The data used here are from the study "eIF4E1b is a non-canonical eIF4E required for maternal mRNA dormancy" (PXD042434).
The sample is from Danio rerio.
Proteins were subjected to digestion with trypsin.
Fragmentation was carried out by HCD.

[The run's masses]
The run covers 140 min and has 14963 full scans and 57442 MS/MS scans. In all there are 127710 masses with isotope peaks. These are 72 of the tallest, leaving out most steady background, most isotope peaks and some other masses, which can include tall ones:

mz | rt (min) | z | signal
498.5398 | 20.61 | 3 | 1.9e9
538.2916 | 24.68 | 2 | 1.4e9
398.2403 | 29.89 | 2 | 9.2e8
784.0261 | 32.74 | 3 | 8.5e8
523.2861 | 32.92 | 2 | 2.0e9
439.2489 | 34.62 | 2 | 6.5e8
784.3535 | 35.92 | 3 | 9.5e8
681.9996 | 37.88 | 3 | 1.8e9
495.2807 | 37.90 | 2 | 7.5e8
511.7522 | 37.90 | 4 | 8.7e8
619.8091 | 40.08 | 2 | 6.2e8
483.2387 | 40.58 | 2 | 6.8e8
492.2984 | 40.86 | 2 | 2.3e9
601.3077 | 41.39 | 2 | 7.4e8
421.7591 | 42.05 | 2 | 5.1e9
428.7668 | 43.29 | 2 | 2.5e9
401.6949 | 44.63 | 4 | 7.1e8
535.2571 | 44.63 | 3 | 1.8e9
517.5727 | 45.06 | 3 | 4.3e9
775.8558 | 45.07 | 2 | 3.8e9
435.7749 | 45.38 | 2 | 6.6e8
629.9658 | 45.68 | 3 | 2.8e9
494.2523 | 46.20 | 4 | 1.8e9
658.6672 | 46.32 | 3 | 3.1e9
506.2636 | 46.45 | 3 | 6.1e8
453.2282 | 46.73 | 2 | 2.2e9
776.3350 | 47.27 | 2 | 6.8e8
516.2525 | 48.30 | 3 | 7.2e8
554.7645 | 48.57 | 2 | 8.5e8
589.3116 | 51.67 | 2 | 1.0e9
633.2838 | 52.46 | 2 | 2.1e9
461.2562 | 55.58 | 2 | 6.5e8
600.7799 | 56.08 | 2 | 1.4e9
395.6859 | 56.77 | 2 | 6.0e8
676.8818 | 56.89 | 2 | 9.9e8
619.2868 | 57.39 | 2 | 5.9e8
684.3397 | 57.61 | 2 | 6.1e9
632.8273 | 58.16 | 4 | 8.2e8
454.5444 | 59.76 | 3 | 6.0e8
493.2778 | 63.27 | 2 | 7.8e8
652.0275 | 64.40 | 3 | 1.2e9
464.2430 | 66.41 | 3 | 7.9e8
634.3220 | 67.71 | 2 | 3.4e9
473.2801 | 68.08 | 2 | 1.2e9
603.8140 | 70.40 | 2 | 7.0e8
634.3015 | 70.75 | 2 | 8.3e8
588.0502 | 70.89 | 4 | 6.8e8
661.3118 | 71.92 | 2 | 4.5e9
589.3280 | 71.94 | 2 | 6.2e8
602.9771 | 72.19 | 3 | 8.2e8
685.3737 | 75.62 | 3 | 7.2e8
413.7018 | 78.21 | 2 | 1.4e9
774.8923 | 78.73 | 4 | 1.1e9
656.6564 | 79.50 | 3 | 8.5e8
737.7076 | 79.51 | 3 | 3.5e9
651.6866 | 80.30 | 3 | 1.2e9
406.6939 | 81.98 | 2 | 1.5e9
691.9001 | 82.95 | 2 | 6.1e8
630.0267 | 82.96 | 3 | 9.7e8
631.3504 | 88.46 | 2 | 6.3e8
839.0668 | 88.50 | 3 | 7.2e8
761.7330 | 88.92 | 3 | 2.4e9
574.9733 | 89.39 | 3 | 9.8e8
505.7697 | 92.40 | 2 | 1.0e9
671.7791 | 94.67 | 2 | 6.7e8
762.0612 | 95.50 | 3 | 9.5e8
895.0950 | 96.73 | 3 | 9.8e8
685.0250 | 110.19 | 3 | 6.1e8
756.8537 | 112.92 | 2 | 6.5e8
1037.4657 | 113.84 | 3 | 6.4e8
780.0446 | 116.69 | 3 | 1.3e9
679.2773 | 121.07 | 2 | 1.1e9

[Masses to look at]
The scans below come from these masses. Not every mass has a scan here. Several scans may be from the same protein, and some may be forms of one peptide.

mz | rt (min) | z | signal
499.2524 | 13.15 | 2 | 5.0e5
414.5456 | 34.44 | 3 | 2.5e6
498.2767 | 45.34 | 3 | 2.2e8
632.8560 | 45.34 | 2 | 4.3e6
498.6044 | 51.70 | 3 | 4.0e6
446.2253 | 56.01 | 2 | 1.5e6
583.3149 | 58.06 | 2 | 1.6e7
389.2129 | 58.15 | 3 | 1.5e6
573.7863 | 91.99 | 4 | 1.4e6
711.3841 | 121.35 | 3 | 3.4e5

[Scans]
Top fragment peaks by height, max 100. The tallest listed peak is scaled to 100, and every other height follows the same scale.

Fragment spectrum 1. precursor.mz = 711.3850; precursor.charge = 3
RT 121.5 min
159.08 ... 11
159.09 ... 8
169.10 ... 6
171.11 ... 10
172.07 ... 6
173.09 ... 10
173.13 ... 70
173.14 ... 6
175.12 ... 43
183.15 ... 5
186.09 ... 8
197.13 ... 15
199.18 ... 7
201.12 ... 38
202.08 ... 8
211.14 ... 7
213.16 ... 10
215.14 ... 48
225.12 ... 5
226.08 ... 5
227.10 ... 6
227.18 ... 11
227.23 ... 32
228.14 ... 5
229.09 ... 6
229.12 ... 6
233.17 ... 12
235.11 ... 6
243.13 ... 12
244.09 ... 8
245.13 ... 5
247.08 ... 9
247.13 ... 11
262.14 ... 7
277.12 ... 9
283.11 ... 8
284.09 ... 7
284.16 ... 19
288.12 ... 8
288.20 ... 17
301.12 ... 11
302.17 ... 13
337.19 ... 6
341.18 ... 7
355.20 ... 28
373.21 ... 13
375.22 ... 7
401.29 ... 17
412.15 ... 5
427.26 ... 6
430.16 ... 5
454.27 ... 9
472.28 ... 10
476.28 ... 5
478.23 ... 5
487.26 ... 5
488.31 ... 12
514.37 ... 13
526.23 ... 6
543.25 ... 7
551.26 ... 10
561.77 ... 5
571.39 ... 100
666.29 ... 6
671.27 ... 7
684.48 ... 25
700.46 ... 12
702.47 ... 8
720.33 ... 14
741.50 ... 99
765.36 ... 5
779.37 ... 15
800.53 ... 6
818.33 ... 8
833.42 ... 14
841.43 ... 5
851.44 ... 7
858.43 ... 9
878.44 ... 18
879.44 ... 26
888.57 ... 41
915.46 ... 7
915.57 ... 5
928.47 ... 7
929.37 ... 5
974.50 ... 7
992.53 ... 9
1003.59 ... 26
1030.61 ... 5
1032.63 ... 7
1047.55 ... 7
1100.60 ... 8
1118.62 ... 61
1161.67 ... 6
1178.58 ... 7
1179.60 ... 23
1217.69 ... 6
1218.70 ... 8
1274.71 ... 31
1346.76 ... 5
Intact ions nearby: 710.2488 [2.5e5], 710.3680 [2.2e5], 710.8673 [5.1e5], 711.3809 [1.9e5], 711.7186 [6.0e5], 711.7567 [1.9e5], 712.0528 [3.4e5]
Plausible peptides:
  SLTAVSNNAGVDDFGLGLLLR | 0.99
Fragment matches:
- y5, 571.39
- y7, 741.50
- a2, 173.13
- y10, 1118.62
- LT internal, 215.14
- y1, 175.12
- y8, 888.57
- b2, 201.12
- y12, 1274.71
- b4-H2O, 355.20
- y9, 1003.59
- y6, 684.48
- b3-H2O, 284.16
- y3, 401.29
- y2, 288.20
- LT-H2O internal, 197.13
- b3, 302.17
- b4, 373.21
- y4, 514.37
- LL internal, 227.18
- AV internal, 171.11
- b5, 472.28
- TA internal, 173.09
- b5-H2O, 454.27
- b9, 858.43
- y10-H2O, 1100.60
- NA internal, 186.09
- SN internal, 202.08
- y11 13C, 1218.70
- LL-CO internal, 199.18
- b10, 915.46
- NN internal, 229.09
- y11, 1217.69
- AGV internal, 228.14

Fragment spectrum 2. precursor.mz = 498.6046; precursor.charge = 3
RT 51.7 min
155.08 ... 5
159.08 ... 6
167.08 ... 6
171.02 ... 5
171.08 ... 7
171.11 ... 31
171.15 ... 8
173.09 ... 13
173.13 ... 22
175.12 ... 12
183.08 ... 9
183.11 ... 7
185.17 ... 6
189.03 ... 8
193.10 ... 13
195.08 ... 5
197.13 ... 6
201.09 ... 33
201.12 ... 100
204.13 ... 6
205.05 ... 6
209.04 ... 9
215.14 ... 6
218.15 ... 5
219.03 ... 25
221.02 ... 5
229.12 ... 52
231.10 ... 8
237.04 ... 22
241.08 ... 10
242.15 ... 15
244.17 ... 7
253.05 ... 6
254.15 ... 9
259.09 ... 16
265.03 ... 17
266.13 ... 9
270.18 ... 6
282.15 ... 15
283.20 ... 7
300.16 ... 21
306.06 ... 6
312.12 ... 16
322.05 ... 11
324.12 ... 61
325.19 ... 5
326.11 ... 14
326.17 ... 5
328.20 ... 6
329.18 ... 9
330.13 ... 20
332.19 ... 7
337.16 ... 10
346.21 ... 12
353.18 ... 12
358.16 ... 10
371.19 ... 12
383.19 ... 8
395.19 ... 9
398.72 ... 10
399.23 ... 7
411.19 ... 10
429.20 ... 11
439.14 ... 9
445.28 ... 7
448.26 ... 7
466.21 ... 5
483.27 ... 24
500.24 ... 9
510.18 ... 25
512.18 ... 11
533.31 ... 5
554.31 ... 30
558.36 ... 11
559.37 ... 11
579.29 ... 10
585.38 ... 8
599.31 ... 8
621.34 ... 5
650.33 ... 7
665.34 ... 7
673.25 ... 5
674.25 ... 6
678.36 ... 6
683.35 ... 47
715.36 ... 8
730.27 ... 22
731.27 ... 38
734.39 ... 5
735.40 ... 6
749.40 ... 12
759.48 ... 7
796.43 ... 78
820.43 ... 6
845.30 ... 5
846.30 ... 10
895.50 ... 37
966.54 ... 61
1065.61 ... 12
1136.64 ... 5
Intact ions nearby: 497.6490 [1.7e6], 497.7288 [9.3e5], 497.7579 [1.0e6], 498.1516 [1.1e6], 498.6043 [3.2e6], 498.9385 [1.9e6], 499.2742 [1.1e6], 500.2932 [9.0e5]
Plausible peptides:
  VEEAVAVLQ[+0.9840]AHQAK | 0.99
Fragment matches:
- a2, 201.12
- y7, 796.43
- y9, 966.54
- b2, 229.12
- y6, 683.35
- y8, 895.50
- y5, 554.31
- y4, 483.27
- EAV internal, 300.16
- EEA internal, 330.13
- EEA-H2O internal, 312.12
- EAV-H2O internal, 282.15
- AVA internal, 242.15
- EAVA internal, 371.19
- y3, 346.21
- y10, 1065.61
- b4, 429.20
- b3, 358.16
- b4-H2O, 411.19
- y7(2+), 398.72
- AHQ internal, 337.16
- y3-NH3, 329.18
- b6, 599.31
- y8(2+), 448.26
- y3-H2O, 328.20
- VAV internal, 270.18
- y2, 218.15
- Q[+0.9840]AHQ internal, 466.21
- y11, 1136.64
- y10(2+), 533.31

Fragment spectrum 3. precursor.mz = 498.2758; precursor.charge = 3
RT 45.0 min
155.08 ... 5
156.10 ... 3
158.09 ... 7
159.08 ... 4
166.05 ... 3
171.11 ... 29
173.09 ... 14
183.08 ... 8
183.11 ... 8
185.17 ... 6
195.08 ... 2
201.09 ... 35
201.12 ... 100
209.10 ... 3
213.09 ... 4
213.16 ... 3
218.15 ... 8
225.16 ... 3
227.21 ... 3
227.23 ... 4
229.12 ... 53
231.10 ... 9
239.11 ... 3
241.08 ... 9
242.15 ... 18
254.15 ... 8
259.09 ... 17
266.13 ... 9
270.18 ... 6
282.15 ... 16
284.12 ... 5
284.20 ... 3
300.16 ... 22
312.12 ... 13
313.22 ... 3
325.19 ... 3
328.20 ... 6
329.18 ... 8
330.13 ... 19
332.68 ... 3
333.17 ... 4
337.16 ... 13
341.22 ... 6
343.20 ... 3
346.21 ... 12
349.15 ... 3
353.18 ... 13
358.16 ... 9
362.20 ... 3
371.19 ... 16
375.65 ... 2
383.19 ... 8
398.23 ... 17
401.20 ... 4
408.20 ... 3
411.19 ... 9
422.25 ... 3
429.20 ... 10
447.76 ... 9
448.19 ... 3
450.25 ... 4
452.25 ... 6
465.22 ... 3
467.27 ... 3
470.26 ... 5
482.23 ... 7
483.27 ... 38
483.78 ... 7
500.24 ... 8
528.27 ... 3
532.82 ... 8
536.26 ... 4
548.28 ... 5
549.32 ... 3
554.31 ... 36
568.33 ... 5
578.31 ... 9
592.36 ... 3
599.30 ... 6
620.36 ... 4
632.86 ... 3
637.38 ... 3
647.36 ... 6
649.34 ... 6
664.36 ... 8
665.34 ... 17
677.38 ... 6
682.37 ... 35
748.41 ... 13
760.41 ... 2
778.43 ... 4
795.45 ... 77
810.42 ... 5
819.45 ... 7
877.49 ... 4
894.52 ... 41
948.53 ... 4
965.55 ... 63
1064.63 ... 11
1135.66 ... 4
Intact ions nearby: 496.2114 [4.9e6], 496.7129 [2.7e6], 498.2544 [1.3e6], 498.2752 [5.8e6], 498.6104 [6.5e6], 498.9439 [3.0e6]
Relative to scan 2, this peptide measures about 0.99 Da lighter. The peaks in common include scan 2's b2, b3, b4, b6, y2, y3, y4 and y5. Shifted by that mass, divided by the ion's charge: that scan's y6 to 682.37, y7 to 795.45, y7(2+) to 398.23, y8 to 894.52, y8(2+) to 447.76.
Plausible peptides:
  VEEAVAVLQAHQAK | 0.99
Fragment matches:
- a2, 201.12
- y7, 795.45
- y9, 965.55
- b2, 229.12
- y8, 894.52
- y4, 483.27
- y5, 554.31
- y6, 682.37
- EA internal, 201.09
- AV internal, 171.11
- EAV internal, 300.16
- EEA internal, 330.13
- LQ internal, 242.15
- EE internal, 259.09
- y7(2+), 398.23
- y6-NH3, 665.34
- EAVA internal, 371.19
- EAV-H2O internal, 282.15
- EA-CO internal, 173.09
- QAH internal, 337.16
- EEA-H2O internal, 312.12
- y3, 346.21
- y10, 1064.63
- b4, 429.20
- EE-CO internal, 231.10
- y8(2+), 447.76
- b4-H2O, 411.19
- b3, 358.16
- EE-H2O internal, 241.08
- HQ internal, 266.13
- y10(2+), 532.82
- EA-H2O internal, 183.08
- y2, 218.15
- y3-NH3, 329.18
- VLQ internal, 341.22
- VAV internal, 270.18
- b6, 599.30
- y3-H2O, 328.20
- VL-CO internal, 185.17
- y11(2+), 568.33
- y7-NH3, 778.43
- y11, 1135.66
- LQAH internal, 450.25
- y9-NH3, 948.53
- a4, 401.20
- y6-NH3(2+), 333.17
- y8-NH3, 877.49
- AH internal, 209.10
- QAHQ internal, 465.22
- y12(2+), 632.86
- b5, 528.27
- VL internal, 213.16
- AHQA internal, 408.20
- AVL internal, 284.20

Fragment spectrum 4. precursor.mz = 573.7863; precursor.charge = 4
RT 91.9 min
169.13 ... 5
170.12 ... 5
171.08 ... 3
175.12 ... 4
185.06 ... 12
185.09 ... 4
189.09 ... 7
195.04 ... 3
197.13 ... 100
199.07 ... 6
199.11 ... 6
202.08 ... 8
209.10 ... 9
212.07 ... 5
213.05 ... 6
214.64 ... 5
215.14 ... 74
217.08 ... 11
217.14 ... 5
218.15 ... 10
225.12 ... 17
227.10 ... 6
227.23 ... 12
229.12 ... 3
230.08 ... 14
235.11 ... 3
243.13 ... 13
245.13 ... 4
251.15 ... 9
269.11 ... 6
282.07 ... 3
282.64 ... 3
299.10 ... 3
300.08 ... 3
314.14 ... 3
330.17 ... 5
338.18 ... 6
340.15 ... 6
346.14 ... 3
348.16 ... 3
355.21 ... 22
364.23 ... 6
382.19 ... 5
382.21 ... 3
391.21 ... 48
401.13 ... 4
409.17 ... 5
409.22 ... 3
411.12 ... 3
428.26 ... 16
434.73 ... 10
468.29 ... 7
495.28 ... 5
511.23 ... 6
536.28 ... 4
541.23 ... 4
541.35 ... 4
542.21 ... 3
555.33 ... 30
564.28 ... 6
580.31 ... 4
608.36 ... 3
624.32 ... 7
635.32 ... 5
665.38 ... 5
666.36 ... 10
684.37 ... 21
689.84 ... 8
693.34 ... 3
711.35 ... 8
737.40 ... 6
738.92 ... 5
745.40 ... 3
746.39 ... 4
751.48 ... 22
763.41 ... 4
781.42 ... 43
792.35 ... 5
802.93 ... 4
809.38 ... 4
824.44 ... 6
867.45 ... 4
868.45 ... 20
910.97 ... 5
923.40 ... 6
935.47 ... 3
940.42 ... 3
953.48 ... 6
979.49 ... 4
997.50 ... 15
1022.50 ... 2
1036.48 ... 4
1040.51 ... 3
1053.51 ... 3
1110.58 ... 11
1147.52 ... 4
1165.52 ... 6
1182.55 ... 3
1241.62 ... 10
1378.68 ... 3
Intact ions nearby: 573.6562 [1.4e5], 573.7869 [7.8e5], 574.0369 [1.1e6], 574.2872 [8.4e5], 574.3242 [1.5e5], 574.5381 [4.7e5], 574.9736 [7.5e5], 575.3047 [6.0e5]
Plausible peptides:
  EIDNSELLHMLESPESLHAK | 0.99
Fragment matches:
- a2, 215.14
- y7(2+), 391.21
- y7, 781.42
- y5, 555.33
- y3, 355.21
- y6, 684.37
- y8, 868.45
- b2-H2O, 225.12
- y9, 997.50
- DN internal, 230.08
- b2, 243.13
- SE internal, 217.08
- y10, 1110.58
- y11, 1241.62
- y6-H2O, 666.36
- y8(2+), 434.73
- y2, 218.15
- HA internal, 209.10
- LH internal, 251.15
- y12(2+), 689.84
- NS internal, 202.08
- y4, 468.29
- SE-CO internal, 189.09
- HMLE internal, 511.23
- PE-CO internal, 199.11
- PE internal, 227.10
- SE-H2O internal, 199.07
- LLH internal, 364.23
- PESLH internal, 564.28
- HM internal, 269.11
- b10-NH3, 1165.52
- y3-NH3, 338.18
- b3-H2O, 340.15
- LHM internal, 382.19
- ML-CO internal, 217.14
- LLHM internal, 495.28
- y16(2+), 910.97
- PESLHA internal, 635.32
- a3, 330.17
- y14(2+), 802.93
- y9-H2O, 979.49
- y15(2+), 867.45
- y13(2+), 746.39
- b5-H2O, 541.23
- SP internal, 185.09
- y7-H2O, 763.41
- ML internal, 245.13
- y7-H2O(2+), 382.21
- ESP internal, 314.14
- SLHA internal, 409.22
- b5-NH3, 542.21
- ID internal, 229.12
- y12, 1378.68
- b10, 1182.55

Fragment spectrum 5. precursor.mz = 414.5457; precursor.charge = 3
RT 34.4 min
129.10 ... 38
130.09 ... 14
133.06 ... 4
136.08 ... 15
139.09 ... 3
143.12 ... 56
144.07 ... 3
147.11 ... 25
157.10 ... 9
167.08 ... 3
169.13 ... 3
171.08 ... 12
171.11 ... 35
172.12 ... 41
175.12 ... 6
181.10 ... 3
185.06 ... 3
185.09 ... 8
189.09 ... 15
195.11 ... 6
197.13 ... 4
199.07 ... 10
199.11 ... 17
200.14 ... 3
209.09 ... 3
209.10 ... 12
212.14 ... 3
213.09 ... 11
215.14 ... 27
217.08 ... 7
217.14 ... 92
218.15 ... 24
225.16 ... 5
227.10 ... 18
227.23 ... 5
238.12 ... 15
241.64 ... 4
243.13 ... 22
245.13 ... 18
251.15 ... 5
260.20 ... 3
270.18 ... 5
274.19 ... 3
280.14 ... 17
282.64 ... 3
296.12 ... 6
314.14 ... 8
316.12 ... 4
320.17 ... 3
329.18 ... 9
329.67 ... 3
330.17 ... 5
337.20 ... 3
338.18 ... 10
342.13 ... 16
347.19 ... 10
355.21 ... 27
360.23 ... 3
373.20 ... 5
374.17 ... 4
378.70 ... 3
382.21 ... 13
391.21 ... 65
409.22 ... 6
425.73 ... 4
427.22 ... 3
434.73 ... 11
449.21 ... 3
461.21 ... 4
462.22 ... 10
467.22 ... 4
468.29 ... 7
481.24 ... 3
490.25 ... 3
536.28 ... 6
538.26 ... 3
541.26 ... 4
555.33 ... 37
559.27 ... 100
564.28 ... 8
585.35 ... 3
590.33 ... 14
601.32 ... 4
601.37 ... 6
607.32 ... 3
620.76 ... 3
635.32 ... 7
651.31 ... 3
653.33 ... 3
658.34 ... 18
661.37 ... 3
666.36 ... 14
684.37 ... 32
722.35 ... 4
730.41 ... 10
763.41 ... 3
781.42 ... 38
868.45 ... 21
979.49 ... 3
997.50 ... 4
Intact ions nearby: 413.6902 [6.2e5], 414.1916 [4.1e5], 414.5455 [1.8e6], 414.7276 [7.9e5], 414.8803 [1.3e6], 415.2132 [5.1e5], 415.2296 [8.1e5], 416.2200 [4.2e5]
Against scan 4, the neutral mass is about 1050.50 Da lighter. Recurring here: scan 4's y4, y5, y6, y7, y7(2+), y8, y8(2+) and y9.
Plausible peptides:
  MLESPESLHAK | 0.99
Fragment matches:
- a2, 217.14
- y7(2+), 391.21
- y7, 781.42
- y1-H2O, 129.10
- y5, 555.33
- y6, 684.37
- y3, 355.21
- y1, 147.11
- y2, 218.15
- y8, 868.45
- b2, 245.13
- y1-NH3, 130.09
- y6-H2O, 666.36
- y7-H2O(2+), 382.21
- y8(2+), 434.73
- y3-NH3, 338.18
- PESLH internal, 564.28
- ESP internal, 314.14
- PESLHA internal, 635.32
- y4, 468.29
- SLHA internal, 409.22
- ESP-H2O internal, 296.12
- LES internal, 330.17
- b4, 461.21
- y9, 997.50
- b3, 374.17
- ESLH internal, 467.22
- y8-H2O(2+), 425.73
- y7-H2O, 763.41
- y2-H2O, 200.14
- LESP internal, 427.22
- y3-H2O, 337.20
- y9-H2O, 979.49
- y9-H2O(2+), 490.25

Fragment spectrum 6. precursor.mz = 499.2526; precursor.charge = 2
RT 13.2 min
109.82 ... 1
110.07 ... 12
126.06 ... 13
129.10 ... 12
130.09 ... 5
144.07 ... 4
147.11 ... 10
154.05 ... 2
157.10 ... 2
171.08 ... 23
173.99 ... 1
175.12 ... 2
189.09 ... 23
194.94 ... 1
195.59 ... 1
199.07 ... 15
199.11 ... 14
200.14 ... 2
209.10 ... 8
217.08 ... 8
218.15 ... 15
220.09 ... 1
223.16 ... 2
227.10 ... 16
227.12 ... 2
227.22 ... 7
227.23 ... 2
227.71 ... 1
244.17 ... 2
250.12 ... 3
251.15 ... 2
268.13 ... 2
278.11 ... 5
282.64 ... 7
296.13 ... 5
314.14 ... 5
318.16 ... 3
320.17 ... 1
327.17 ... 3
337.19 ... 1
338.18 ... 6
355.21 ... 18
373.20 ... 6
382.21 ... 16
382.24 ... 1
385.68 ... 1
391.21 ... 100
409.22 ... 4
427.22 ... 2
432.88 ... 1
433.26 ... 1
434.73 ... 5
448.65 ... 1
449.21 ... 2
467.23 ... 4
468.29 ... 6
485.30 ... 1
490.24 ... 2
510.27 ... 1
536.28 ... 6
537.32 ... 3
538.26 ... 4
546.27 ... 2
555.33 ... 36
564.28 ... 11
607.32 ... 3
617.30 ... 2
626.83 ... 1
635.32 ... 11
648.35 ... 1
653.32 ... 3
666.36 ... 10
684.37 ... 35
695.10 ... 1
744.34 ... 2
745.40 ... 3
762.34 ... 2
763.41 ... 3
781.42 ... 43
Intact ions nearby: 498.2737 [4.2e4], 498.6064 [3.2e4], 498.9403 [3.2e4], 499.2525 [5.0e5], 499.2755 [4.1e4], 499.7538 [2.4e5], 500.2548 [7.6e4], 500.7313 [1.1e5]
Compared with scan 5, this peptide measures about 244.12 Da lighter. Recurring here: scan 5's y2, y3, y4, y5, y6, y7, y7(2+) and y8(2+). Shifted by that mass: scan 5's b4 to 217.08 (b2 here).
Plausible peptides:
  ESPESLHAK | 0.99
Fragment matches:
- y7(2+), 391.21
- y7, 781.42
- y5, 555.33
- y6, 684.37
- a2, 189.09
- y3, 355.21
- PE internal, 227.10
- y7-H2O(2+), 382.21
- y2, 218.15
- b2-H2O, 199.07
- PE-CO internal, 199.11
- y1-H2O, 129.10
- imm. H, 110.07
- PESLH internal, 564.28
- PESLHA internal, 635.32
- y6-H2O, 666.36
- y1, 147.11
- HA internal, 209.10
- b2, 217.08
- y4, 468.29
- y3-NH3, 338.18
- y1-NH3, 130.09
- y8(2+), 434.73
- b3-H2O, 296.13
- b3, 314.14
- SLHA internal, 409.22
- ESLH internal, 467.23
- y5-H2O, 537.32
- y7-H2O, 763.41
- y2-H2O, 200.14
- PESL internal, 427.22
- prec-H2O(2+), 490.24
- LH internal, 251.15
- b7-H2O, 762.34
- LH-CO internal, 223.16

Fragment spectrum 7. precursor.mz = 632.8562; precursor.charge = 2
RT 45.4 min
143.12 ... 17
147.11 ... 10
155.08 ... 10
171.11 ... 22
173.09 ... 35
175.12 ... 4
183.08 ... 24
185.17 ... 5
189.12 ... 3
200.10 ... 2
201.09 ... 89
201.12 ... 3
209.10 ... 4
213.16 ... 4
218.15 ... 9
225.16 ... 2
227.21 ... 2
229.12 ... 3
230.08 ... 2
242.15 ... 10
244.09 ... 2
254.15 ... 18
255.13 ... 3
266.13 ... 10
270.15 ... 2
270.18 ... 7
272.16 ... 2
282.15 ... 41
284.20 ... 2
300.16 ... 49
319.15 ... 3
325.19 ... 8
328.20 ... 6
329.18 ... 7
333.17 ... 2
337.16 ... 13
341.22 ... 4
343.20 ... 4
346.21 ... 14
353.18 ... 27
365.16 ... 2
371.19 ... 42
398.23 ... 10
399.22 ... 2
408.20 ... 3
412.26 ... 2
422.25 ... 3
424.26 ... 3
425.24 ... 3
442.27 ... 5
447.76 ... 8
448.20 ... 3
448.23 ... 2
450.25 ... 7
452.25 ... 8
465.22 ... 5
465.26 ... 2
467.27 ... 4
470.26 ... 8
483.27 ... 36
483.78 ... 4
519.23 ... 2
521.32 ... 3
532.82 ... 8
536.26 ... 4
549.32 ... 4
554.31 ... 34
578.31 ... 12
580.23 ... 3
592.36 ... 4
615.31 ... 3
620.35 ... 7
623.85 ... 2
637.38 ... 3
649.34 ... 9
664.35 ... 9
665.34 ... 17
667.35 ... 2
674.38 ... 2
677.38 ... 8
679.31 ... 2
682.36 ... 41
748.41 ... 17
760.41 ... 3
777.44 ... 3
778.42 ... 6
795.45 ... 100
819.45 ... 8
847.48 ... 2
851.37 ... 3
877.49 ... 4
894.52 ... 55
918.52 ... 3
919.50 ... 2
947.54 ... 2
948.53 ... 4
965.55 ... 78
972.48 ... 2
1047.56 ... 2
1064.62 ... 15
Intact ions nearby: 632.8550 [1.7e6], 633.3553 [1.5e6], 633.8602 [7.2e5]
Compared with scan 3, the neutral mass is about 228.11 Da lighter. The two peak together, so the shorter may have broken off the longer in the ion source. Recurring here: scan 3's y6, y7, y7(2+), y8, y8(2+), y9, y10 and y10(2+). Moved by the same mass: that scan's b4 to 201.09 (b2 here), b5 to 300.16 (b3 here), b6 to 371.19 (b4 here).
Plausible peptides:
  EAVAVLQAHQAK | 0.99
Fragment matches:
- y7, 795.45
- b2, 201.09
- y9, 965.55
- y8, 894.52
- b3, 300.16
- b4, 371.19
- b3-H2O, 282.15
- y6, 682.36
- y4, 483.27
- a2, 173.09
- y5, 554.31
- b4-H2O, 353.18
- b2-H2O, 183.08
- AV internal, 171.11
- AV-CO internal, 143.12
- y6-NH3, 665.34
- y10, 1064.62
- y3, 346.21
- QAH internal, 337.16
- y1, 147.11
- LQ internal, 242.15
- y7(2+), 398.23
- HQ internal, 266.13
- y2, 218.15
- y10(2+), 532.82
- b5, 470.26
- y8(2+), 447.76
- b5-H2O, 452.25
- y3-NH3, 329.18
- VAV internal, 270.18
- LQAH internal, 450.25
- y3-H2O, 328.20
- y7-NH3, 778.42
- a5, 442.27
- VL-CO internal, 185.17
- QAHQ internal, 465.22
- VLQ internal, 341.22
- AH internal, 209.10
- a4, 343.20
- y8-NH3, 877.49
- VL internal, 213.16
- y9-NH3, 948.53
- AHQA internal, 408.20
- y2-NH3, 201.12
- AVL internal, 284.20
- QA internal, 200.10
- AVLQ internal, 412.26
- prec-H2O(2+), 623.85
- b10, 1047.56
- b9, 919.50
- a3, 272.16
- y4-H2O, 465.26
- y6-NH3(2+), 333.17

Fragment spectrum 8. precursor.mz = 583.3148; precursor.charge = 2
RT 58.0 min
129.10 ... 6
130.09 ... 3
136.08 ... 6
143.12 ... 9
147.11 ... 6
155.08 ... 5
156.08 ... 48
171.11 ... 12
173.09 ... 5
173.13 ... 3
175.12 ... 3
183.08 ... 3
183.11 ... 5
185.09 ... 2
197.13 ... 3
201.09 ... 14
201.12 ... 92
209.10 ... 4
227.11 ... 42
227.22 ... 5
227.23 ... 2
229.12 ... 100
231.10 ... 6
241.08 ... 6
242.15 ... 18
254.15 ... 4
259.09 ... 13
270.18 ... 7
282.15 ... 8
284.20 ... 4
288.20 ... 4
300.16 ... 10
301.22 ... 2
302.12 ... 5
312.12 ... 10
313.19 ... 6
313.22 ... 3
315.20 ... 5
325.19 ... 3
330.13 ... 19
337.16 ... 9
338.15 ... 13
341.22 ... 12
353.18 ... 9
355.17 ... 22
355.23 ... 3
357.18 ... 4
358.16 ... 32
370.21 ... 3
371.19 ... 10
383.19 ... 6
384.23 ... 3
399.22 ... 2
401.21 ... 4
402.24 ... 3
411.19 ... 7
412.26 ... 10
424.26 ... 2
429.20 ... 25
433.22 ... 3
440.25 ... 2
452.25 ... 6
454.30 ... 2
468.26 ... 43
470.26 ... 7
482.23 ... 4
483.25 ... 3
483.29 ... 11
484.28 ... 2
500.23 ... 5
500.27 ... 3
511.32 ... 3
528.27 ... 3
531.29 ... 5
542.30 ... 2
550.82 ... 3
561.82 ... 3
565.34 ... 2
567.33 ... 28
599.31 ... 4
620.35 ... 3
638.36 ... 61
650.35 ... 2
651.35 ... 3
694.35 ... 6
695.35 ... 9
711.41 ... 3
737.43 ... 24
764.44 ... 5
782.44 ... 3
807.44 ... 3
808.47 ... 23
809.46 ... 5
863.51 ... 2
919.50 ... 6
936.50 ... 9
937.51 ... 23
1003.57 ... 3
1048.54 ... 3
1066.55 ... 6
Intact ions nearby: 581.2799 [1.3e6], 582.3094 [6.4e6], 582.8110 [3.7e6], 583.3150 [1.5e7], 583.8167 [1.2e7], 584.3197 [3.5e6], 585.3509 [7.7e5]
Relative to scan 3, this peptide measures about 327.19 Da lighter. Shared peaks include scan 3's b2, b3, b4, b5 and b6. Shifted by that mass: that scan's y4 to 156.08 (y1 here), y5 to 227.11 (y2 here), y6 to 355.17 (y3 here), y7 to 468.26 (y4 here), y8 to 567.33 (y5 here).
Plausible peptides:
  VEEAVAVLQAH | 0.99
Fragment matches:
- b2, 229.12
- a2, 201.12
- y6, 638.36
- y1, 156.08
- y4, 468.26
- y2, 227.11
- b3, 358.16
- y5, 567.33
- b4, 429.20
- y7, 737.43
- y9, 937.51
- y8, 808.47
- y3, 355.17
- EEA internal, 330.13
- LQ internal, 242.15
- EA internal, 201.09
- y3-NH3, 338.15
- EE internal, 259.09
- VLQ internal, 341.22
- AV internal, 171.11
- EEA-H2O internal, 312.12
- EAVA internal, 371.19
- AVLQ internal, 412.26
- EAV internal, 300.16
- y3-H2O, 337.16
- AV-CO internal, 143.12
- EAV-H2O internal, 282.15
- b4-H2O, 411.19
- VAV internal, 270.18
- LQA internal, 313.19
- y10, 1066.55
- y9-H2O, 919.50
- EE-H2O internal, 241.08
- EE-CO internal, 231.10
- EA-CO internal, 173.09
- b6, 599.31
- y2-H2O, 209.10
- AVL internal, 284.20
- EA-H2O internal, 183.08
- b5, 528.27
- y10-H2O, 1048.54
- a5, 500.27

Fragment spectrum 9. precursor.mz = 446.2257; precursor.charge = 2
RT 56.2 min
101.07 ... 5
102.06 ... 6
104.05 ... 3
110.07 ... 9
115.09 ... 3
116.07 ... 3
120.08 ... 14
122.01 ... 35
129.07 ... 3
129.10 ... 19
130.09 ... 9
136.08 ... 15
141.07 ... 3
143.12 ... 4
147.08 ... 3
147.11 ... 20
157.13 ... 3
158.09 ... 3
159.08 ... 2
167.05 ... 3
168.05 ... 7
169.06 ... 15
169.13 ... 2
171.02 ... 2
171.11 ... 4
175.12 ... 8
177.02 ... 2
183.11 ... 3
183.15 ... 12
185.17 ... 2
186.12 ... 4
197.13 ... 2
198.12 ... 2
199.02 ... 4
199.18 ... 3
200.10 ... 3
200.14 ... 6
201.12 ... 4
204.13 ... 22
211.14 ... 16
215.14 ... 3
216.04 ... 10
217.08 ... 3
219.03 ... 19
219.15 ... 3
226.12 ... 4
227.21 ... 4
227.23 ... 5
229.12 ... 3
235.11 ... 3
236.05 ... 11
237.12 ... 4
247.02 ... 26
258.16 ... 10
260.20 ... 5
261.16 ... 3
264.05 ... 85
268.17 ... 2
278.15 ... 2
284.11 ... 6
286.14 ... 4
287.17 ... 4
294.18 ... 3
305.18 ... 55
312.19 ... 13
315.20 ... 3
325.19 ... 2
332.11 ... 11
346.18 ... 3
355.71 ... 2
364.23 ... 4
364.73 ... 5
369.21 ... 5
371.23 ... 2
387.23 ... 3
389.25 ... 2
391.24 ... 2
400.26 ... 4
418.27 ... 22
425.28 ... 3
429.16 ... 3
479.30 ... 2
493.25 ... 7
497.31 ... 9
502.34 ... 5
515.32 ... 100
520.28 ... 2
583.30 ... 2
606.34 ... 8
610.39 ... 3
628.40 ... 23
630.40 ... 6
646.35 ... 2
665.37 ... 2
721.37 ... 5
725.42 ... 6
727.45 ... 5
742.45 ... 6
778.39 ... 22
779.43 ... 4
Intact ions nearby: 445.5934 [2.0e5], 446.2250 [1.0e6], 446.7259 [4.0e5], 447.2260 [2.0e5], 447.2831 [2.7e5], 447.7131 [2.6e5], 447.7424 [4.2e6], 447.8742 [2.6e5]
Plausible peptides:
  C[+45.9877]NLPLTGK | 0.90
Fragment matches:
- y5, 515.32
- b2, 264.05
- y3, 305.18
- a1, 122.01
- b2-NH3, 247.02
- y6, 628.40
- y2, 204.13
- y4, 418.27
- y1, 147.11
- y1-H2O, 129.10
- LP internal, 211.14
- PLT internal, 312.19
- LP-CO internal, 183.15
- a2, 236.05
- y5(2+), 258.16
- y1-NH3, 130.09
- y5-H2O, 497.31
- y7-NH3, 725.42
- y7, 742.45
- PLTG internal, 369.21
- y3-H2O, 287.17
- y4-H2O, 400.26
- y4-NH3(2+), 201.12
- y2-H2O, 186.12
- y6-H2O, 610.39
- LT internal, 215.14
- TG-H2O internal, 141.07
- PLT-H2O internal, 294.18
- LPLT internal, 425.28
- NLP internal, 325.19
- LT-H2O internal, 197.13
- TG internal, 159.08

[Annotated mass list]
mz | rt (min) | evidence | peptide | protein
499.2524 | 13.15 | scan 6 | ESPESLHAK | pabpc1l
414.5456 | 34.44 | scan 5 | MLESPESLHAK | pabpc1l
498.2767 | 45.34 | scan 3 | VEEAVAVLQAHQAK | pabpc1l
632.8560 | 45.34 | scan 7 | EAVAVLQAHQAK | pabpc1l
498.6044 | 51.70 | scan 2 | VEEAVAVLQ[+0.9840]AHQAK | pabpc1l
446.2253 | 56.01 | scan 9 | C[+45.9877]NLPLTGK | oxct1a
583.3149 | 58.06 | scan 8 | VEEAVAVLQAH | pabpc1l
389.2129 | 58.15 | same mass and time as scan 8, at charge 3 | VEEAVAVLQAH | pabpc1l
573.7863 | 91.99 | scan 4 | EIDNSELLHMLESPESLHAK | pabpc1l
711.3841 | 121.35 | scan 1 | SLTAVSNNAGVDDFGLGLLLR | oxct1a

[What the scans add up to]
- Scans 1 and 9: 2 peptides of Succinyl-CoA:3-ketoacid-coenzyme A transferase (oxct1a, Q6AZB2). These scans cover residues 91-111 and 463-470 of its 525 residues.
- Scans 2, 3, 4, 5, 6, 7 and 8: 6 peptides of Polyadenylate-binding protein 1-like isoform X1 (pabpc1l, A0AC58G6B4). These scans cover residues 582-615 of its 620 residues.